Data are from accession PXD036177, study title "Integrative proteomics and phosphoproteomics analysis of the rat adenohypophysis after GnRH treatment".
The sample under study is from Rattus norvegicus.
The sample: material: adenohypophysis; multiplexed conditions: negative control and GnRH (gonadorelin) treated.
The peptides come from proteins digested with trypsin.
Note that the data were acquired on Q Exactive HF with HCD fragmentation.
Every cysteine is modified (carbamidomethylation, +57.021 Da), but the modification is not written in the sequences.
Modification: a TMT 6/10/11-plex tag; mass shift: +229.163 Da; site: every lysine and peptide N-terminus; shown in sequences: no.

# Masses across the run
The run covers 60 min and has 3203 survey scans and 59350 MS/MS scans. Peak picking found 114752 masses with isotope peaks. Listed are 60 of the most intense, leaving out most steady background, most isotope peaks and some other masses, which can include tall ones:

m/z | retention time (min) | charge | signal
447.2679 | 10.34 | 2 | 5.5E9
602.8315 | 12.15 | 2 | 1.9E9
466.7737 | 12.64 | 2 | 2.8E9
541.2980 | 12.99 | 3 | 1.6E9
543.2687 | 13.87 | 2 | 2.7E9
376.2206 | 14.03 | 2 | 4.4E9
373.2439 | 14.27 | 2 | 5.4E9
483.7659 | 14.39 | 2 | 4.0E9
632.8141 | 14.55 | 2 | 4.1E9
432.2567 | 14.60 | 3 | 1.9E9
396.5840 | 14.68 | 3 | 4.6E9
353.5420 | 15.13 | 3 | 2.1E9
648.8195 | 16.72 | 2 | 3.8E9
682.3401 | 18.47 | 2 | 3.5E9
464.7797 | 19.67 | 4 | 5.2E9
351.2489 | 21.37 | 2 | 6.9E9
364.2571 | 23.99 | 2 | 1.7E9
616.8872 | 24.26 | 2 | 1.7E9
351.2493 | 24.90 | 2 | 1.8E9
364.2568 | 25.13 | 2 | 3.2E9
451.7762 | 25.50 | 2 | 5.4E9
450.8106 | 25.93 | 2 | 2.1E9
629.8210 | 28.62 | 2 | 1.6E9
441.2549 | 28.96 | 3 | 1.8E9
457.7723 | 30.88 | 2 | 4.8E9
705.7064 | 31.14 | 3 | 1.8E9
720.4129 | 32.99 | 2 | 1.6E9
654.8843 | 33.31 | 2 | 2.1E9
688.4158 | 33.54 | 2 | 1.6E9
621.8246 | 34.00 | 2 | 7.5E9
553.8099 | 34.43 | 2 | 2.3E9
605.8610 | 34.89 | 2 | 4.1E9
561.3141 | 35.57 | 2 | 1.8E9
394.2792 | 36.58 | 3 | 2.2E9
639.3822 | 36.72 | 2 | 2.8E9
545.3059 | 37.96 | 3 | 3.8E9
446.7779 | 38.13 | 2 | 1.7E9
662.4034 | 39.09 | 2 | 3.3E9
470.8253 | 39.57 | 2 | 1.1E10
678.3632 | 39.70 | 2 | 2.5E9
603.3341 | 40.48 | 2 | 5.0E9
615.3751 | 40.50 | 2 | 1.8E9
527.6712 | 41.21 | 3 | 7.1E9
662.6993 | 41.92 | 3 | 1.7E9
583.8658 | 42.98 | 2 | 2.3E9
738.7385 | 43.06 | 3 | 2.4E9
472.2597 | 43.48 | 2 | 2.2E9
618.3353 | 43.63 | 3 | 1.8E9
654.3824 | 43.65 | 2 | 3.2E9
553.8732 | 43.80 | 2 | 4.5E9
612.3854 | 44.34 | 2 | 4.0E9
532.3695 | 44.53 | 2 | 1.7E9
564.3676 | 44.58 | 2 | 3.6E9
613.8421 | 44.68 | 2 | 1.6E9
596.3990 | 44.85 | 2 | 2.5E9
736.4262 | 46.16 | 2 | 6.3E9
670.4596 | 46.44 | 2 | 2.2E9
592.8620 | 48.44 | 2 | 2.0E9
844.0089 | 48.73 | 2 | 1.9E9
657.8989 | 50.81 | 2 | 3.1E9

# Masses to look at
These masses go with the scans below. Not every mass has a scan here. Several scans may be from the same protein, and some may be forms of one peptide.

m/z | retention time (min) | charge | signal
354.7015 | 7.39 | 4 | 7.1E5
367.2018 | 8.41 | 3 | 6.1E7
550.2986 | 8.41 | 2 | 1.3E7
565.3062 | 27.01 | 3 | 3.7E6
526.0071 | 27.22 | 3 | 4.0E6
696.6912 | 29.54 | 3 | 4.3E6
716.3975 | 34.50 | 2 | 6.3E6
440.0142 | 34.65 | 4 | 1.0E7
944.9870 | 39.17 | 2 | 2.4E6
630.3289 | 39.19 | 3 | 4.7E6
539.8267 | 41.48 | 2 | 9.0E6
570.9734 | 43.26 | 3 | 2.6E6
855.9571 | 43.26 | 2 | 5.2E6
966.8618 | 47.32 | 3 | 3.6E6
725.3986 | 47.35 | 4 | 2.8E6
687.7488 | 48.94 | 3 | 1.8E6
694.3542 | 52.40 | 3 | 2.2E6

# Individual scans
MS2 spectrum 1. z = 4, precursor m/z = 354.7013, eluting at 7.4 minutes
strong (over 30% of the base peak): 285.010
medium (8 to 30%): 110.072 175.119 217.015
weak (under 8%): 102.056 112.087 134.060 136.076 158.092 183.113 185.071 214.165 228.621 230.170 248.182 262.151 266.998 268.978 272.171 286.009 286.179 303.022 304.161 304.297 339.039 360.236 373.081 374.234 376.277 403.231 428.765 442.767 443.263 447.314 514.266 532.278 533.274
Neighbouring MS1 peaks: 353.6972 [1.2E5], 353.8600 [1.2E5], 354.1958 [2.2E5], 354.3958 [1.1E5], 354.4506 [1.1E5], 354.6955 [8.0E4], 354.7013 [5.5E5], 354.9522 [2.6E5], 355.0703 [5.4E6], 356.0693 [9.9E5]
Plausible peptides:
  KCHEVER	0.99
Protein: RCG36843 (Naa16, A6HTY9)
Interpreted peaks: 102.056: immonium E | 110.072: immonium H | 112.087: immonium R-NH3 | 158.092: y1-NH3 | 175.119: y1 | 230.170: intact tag | 304.161: y2 | 374.234: b2^2 | 403.231: y3 | 442.767: b3^2 | 514.266: y4-H2O | 532.278: y4

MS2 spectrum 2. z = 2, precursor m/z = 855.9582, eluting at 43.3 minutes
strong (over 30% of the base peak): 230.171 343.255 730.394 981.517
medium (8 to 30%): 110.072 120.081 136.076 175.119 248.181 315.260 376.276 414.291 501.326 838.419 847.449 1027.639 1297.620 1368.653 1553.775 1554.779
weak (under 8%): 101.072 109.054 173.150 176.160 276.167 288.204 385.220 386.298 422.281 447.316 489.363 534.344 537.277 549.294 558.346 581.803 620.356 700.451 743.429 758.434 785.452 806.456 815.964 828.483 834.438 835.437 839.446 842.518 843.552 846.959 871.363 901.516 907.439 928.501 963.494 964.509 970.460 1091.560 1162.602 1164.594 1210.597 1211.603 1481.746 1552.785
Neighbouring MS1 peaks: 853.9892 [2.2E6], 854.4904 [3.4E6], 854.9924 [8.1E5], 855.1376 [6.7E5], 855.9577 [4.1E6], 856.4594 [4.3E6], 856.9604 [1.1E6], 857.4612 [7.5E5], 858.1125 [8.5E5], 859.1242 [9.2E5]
Plausible peptides:
  LASGGDPTYAFNIR	0.99
Protein: HECT domain E3 ubiquitin protein ligase 4 (Hectd4, A0A8I5ZZM0)
Interpreted peaks: 120.081: immonium F | 136.076: immonium Y | 175.119: y1 | 230.171: intact tag | 288.204: y2 | 315.260: a1 | 343.255: b1 | 385.220: y3-NH3 | 386.298: a2 | 414.291: b2 | 501.326: b3 | 558.346: b4 | 620.356: y5 | 730.394: b6 | 846.959: prec-H2O^2 | 847.449: prec-NH3^2 | 928.501: b8 | 981.517: y8 | 1091.560: b9 | 1162.602: b10 | 1210.597: y11 | 1211.603: y11 isotope | 1297.620: y12 | 1368.653: y13

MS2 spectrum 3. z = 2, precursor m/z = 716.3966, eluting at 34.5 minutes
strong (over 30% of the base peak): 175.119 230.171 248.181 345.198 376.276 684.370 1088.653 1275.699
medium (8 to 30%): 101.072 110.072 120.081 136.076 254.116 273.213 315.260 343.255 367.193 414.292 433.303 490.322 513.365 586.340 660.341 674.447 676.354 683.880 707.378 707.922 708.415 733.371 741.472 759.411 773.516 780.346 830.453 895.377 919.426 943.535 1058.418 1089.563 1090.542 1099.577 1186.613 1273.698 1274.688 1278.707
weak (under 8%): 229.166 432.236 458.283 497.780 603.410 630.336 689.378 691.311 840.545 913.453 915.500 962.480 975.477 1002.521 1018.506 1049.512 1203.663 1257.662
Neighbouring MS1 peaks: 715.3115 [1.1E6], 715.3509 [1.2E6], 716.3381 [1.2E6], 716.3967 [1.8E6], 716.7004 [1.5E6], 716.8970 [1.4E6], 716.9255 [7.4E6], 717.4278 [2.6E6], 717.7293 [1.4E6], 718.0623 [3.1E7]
Plausible peptides:
  LAVVEVQCER	0.99
Protein: HECT domain E3 ubiquitin protein ligase 4 (Hectd4, A0A8I5ZZM0)
Interpreted peaks: 101.072: immonium Q | 175.119: y1 | 230.171: intact tag | 315.260: a1 | 343.255: b1 | 414.292: b2 | 513.365: b3 | 691.311: y5 | 707.378: prec-H2O^2 | 741.472: b5 | 840.545: b6 | 919.426: y7 | 1018.506: y8 | 1257.662: b9

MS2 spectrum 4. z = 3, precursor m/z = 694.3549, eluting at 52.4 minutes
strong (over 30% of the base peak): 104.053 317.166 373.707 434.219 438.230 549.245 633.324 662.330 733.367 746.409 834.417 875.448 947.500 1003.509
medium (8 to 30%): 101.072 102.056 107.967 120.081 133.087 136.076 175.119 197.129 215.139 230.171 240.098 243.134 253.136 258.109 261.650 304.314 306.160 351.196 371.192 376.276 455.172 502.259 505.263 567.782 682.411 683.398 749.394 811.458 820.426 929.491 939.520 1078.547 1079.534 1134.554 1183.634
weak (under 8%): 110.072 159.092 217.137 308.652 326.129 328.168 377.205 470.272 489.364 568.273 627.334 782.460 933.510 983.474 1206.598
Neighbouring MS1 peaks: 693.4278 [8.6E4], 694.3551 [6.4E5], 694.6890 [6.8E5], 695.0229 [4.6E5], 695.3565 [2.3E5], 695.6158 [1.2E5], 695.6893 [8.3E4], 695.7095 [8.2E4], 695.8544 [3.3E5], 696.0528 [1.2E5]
Plausible peptides:
  M(ox)QQLEQMLTALDQMR	0.99
Protein: Signal transducer and activator of transcription 3 (Stat3, P52631)
Interpreted peaks: 101.072: immonium Q | 102.056: immonium E | 104.053: immonium M | 175.119: y1 | 197.129: LT-H2O internal | 215.139: LT internal | 230.171: intact tag | 240.098: EQ-H2O internal | 243.134: LE internal | 258.109: EQ internal | 306.160: y2 | 371.192: QLE internal | 377.205: b1 | 434.219: y3 | 505.263: b2 | 549.245: y4 | 633.324: b3 | 662.330: y5 | 682.411: b4-CH4SO | 733.367: y6 | 746.409: b4 | 811.458: b5-CH4SO | 834.417: y7 | 875.448: b5 | 929.491: y8-H2O | 947.500: y8 | 1003.509: b6 | 1078.547: y9 | 1134.554: b7 | 1183.634: b8-CH4SO | 1206.598: y10

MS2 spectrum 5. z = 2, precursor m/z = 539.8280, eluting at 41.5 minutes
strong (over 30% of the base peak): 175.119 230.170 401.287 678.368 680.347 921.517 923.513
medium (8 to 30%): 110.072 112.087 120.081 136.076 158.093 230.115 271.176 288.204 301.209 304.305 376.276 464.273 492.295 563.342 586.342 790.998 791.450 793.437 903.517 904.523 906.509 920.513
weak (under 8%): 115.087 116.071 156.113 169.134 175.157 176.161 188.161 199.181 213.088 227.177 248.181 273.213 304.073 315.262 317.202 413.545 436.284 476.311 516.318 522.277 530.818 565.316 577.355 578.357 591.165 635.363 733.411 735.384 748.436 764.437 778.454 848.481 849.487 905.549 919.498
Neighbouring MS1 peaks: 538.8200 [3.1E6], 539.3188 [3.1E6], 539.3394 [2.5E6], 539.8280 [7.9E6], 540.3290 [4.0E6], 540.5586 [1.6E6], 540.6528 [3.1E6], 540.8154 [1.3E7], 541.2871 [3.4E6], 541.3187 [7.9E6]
Plausible peptides:
  AYVDLLR	0.99
Protein: RCG36843 (Naa16, A6HTY9)
Interpreted peaks: 112.087: immonium R-NH3 | 136.076: immonium Y | 158.093: y1-NH3 | 175.119: y1 | 199.181: LL-CO internal | 227.177: LL internal | 230.170: intact tag | 271.176: y2-NH3 | 273.213: a1 | 288.204: y2 | 301.209: b1 | 401.287: y3 | 464.273: b2 | 516.318: y4 | 530.818: prec-H2O^2 | 563.342: b3 | 678.368: b4 | 778.454: y6 | 791.450: b5

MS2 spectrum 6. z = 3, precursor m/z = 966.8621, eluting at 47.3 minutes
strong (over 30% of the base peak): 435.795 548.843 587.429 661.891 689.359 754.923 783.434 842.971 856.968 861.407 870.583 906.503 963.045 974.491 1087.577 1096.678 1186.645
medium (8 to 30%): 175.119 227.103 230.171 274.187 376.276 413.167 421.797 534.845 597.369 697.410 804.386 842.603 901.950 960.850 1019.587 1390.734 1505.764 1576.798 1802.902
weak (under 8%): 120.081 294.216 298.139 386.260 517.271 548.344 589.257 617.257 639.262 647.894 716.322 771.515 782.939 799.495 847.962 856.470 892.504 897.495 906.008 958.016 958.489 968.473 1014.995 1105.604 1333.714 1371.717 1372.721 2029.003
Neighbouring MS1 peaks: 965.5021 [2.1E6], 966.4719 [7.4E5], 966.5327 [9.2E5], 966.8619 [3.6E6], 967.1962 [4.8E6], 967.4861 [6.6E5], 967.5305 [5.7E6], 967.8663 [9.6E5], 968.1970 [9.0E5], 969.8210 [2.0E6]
Plausible peptides:
  KPSVPEPEADGFVLLGDTANEVR	0.99
Protein: Glucocorticoid induced 1 (Umad1, A0A8I6B0V5)
Interpreted peaks: 120.081: immonium F | 175.119: y1 | 227.103: PE internal | 230.171: intact tag | 274.187: y2 | 294.216: b1^2 | 298.139: PEA internal | 386.260: b3^2 | 413.167: PEAD internal | 435.795: b4^2 | 517.271: y4 | 548.843: b6^2 | 587.429: b1 | 597.369: b7^2 | 617.257: PEADGF internal | 639.262: PEPEAD internal | 661.891: b8^2 | 689.359: y6 | 697.410: b9^2 | 754.923: b10^2 | 771.515: b3 | 783.434: b11^2 | 804.386: y7 | 847.962: b12-H2O^2 | 856.968: b12^2 | 861.407: y8 | 870.583: b4 | 897.495: b13-H2O^2 | 901.950: y17^2 | 906.503: b13^2 | 960.850: prec-H2O^3 | 963.045: b14^2 | 974.491: y9 | 1014.995: y19^2 | 1019.587: b15^2 | 1087.577: y10 | 1096.678: b6 | 1105.604: b17^2 | 1186.645: y11 | 1333.714: y12 | 1372.721: y13-H2O | 1390.734: y13 | 1505.764: y14 | 1576.798: y15 | 1802.902: y17 | 2029.003: y19

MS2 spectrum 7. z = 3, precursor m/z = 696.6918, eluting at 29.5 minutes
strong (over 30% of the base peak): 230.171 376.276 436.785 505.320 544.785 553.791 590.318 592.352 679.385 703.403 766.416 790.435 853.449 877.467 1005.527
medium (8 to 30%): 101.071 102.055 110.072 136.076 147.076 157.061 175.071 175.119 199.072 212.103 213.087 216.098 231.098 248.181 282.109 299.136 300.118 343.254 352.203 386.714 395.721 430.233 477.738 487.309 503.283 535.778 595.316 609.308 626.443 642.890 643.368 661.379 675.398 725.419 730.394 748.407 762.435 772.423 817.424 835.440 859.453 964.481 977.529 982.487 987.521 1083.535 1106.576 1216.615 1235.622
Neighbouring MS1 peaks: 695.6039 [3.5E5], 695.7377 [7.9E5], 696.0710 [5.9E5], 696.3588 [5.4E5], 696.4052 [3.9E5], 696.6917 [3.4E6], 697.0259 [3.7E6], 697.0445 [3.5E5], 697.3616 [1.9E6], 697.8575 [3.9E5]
Plausible peptides:
  LCSLSSQTESSSSEK	0.99
Protein: HECT domain E3 ubiquitin protein ligase 4 (Hectd4, A0A8I5ZZM0)
Interpreted peaks: 101.071: immonium Q | 102.055: immonium E | 147.076: SS-CO internal | 157.061: SS-H2O internal | 175.071: SS internal | 213.087: TE-H2O internal | 216.098: SQ internal | 230.171: intact tag | 231.098: TE internal | 343.254: b1 | 376.276: y1 | 487.309: y2-H2O | 503.283: b2 | 505.320: y2 | 590.318: b3 | 592.352: y3 | 661.379: y4-H2O | 679.385: y4 | 703.403: b4 | 748.407: y5-H2O | 762.435: a5 | 766.416: y5 | 772.423: b5-H2O | 790.435: b5 | 835.440: y6-H2O | 853.449: y6 | 859.453: b6-H2O | 877.467: b6 | 964.481: y7-H2O | 977.529: a7 | 982.487: y7 | 987.521: b7-H2O | 1005.527: b7 | 1083.535: y8 | 1106.576: b8 | 1235.622: b9

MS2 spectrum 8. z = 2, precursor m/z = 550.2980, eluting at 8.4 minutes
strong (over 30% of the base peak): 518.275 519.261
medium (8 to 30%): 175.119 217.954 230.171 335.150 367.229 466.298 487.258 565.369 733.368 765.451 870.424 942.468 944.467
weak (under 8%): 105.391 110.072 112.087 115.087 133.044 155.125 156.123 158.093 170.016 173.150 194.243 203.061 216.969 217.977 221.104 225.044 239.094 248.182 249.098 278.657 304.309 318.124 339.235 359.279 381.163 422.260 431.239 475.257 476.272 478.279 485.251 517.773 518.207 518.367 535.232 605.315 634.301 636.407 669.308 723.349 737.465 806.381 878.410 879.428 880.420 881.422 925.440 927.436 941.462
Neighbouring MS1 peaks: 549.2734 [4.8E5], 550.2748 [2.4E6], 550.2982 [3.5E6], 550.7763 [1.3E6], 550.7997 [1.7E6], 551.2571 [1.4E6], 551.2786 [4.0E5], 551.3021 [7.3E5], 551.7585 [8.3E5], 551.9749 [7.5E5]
Plausible peptides:
  HVVAECR	0.99
Protein: Aspartyl aminopeptidase (Dnpep, A6JW17)
Interpreted peaks: 110.072: immonium H | 112.087: immonium R-NH3 | 133.044: immonium C(cam) | 158.093: y1-NH3 | 175.119: y1 | 230.171: intact tag | 318.124: y2-NH3 | 335.150: y2 | 339.235: a1 | 367.229: b1 | 466.298: b2 | 518.207: y4-NH3 | 535.232: y4 | 565.369: b3 | 634.301: y5 | 636.407: b4 | 733.368: y6 | 765.451: b5

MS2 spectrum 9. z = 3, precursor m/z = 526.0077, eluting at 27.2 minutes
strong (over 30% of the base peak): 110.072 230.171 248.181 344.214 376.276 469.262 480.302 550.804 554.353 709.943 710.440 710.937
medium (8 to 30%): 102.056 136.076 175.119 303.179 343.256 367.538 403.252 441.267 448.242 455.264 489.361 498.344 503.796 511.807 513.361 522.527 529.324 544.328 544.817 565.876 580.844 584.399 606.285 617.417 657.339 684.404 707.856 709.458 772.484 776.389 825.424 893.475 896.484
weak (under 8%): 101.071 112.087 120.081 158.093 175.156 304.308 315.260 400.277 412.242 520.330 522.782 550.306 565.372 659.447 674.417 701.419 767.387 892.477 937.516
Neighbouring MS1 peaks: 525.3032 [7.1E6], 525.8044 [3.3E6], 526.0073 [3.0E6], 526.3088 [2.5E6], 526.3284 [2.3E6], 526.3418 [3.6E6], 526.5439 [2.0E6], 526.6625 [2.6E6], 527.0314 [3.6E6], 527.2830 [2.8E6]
Plausible peptides:
  KSGLDQIK	0.90
Protein: HECT domain E3 ubiquitin protein ligase 4 (Hectd4, A0A8I5ZZM0)
Interpreted peaks: 101.071: immonium Q | 230.171: intact tag | 376.276: y1 | 480.302: b5^2 | 489.361: y2 | 520.330: prec-NH3^3 | 544.328: b6^2 | 617.417: y3

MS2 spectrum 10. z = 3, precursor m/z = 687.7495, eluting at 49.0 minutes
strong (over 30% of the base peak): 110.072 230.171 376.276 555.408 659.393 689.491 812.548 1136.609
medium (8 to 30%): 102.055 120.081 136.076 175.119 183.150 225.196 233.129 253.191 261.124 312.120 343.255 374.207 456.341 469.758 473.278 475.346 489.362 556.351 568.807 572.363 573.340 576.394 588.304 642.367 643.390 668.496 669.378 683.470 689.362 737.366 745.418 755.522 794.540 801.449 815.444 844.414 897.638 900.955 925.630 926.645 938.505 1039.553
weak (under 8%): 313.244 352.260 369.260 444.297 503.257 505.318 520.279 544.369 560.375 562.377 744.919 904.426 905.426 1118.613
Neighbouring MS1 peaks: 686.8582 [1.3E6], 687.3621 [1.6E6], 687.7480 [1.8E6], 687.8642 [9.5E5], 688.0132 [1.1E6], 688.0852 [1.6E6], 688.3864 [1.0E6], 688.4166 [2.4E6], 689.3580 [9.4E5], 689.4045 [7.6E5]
Plausible peptides:
  LLVISGIPTHLDEAVVR	0.99
Protein: HECT domain E3 ubiquitin protein ligase 4 (Hectd4, A0A8I5ZZM0)
Interpreted peaks: 102.055: immonium E | 110.072: immonium H | 175.119: y1 | 230.171: intact tag | 343.255: b1 | 444.297: y4 | 456.341: b2 | 469.758: y8^2 | 520.279: y9^2 | 555.408: b3 | 568.807: y10^2 | 573.340: y5 | 668.496: b4 | 744.919: y14-H2O^2 | 745.418: y14-H2O^2 isotope | 755.522: b5 | 794.540: b6-H2O | 801.449: y7 | 812.548: b6 | 897.638: a7 | 925.630: b7 | 938.505: y8 | 1039.553: y9 | 1136.609: y10

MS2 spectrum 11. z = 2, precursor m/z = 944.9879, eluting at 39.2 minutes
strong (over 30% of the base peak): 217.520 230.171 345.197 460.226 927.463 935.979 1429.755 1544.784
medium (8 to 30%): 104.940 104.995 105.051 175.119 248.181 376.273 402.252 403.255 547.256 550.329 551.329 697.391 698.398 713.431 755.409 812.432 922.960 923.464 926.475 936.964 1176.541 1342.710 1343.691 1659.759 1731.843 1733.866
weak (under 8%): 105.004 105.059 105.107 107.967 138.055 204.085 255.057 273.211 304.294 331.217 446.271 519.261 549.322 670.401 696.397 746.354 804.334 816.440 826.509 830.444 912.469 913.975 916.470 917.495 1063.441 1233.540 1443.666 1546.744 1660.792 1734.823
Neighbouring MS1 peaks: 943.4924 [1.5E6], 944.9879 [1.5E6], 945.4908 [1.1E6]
Plausible peptides:
  N(deam)DSPCGTTIGPILASR	0.99
Protein: Aspartyl aminopeptidase (Dnpep, A6JW17)
Interpreted peaks: 175.119: y1 | 230.171: intact tag | 345.197: b1 | 446.271: y4 | 460.226: b2 | 519.261: a3 | 547.256: b3 | 696.397: y7-NH3 | 713.431: y7 | 804.334: b5 | 826.509: y8 | 935.979: prec-H2O^2 | 1063.441: b8 | 1176.541: b9 | 1233.540: b10 | 1342.710: y13 | 1429.755: y14 | 1544.784: y15

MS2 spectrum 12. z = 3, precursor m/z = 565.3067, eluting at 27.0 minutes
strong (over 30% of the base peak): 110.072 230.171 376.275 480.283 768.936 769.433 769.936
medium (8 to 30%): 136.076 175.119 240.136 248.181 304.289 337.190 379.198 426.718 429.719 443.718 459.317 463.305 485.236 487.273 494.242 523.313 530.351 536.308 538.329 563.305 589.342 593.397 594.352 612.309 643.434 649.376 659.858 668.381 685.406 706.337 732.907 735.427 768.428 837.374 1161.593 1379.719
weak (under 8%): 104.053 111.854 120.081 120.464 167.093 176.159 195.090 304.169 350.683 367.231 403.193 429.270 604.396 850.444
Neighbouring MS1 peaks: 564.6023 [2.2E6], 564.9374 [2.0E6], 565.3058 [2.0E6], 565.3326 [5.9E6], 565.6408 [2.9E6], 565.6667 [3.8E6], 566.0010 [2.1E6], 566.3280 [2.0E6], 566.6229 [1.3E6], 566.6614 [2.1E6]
Plausible peptides:
  FADHGETLAM(ox)K	0.99
Protein: RCG36843 (Naa16, A6HTY9)
Interpreted peaks: 104.053: immonium M | 110.072: immonium H | 120.081: immonium F | 230.171: intact tag | 350.683: b4^2 | 376.275: y1 | 379.198: b5^2 | 443.718: b6^2 | 459.317: y2-CH4SO | 485.236: b7-H2O^2 | 494.242: b7^2 | 523.313: y2 | 530.351: y3-CH4SO | 563.305: b3 | 594.352: y3 | 643.434: y4-CH4SO

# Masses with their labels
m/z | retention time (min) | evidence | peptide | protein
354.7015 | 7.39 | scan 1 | KCHEVER | Naa16
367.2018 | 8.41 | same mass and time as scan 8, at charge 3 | HVVAECR | Dnpep
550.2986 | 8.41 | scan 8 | HVVAECR | Dnpep
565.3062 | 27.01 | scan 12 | FADHGETLAM(ox)K | Naa16
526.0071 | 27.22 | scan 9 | KSGLDQIK | Hectd4
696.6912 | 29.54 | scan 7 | LCSLSSQTESSSSEK | Hectd4
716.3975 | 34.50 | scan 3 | LAVVEVQCER | Hectd4
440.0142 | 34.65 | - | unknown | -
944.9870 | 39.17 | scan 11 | N(deam)DSPCGTTIGPILASR | Dnpep
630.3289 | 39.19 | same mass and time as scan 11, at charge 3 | N(deam)DSPCGTTIGPILASR | Dnpep
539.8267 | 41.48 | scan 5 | AYVDLLR | Naa16
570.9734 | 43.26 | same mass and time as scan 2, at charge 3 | LASGGDPTYAFNIR | Hectd4
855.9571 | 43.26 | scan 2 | LASGGDPTYAFNIR | Hectd4
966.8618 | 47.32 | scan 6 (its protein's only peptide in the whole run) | KPSVPEPEADGFVLLGDTANEVR | Umad1 (rests on one peptide)
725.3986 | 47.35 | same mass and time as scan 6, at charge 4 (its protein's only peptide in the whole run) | KPSVPEPEADGFVLLGDTANEVR | Umad1 (rests on one peptide)
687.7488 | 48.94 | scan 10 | LLVISGIPTHLDEAVVR | Hectd4
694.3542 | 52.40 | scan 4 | M(ox)QQLEQMLTALDQMR | Stat3

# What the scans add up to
- Scans 1, 5 and 12: 3 peptides of RCG36843 (Naa16, A6HTY9). These scans cover residues 42-52, 507-513 and 537-543 of its 864 residues.
- Scans 2, 3, 7, 9 and 10: 5 peptides of HECT domain E3 ubiquitin protein ligase 4 (Hectd4, A0A8I5ZZM0). These scans cover residues 1809-1823, 2416-2425, 2787-2794, 3487-3503 and 4136-4149 of its 4506 residues.
- Scans 8 and 11: 2 peptides of Aspartyl aminopeptidase (Dnpep, A6JW17). These scans cover residues 38-44 and 414-429 of its 480 residues.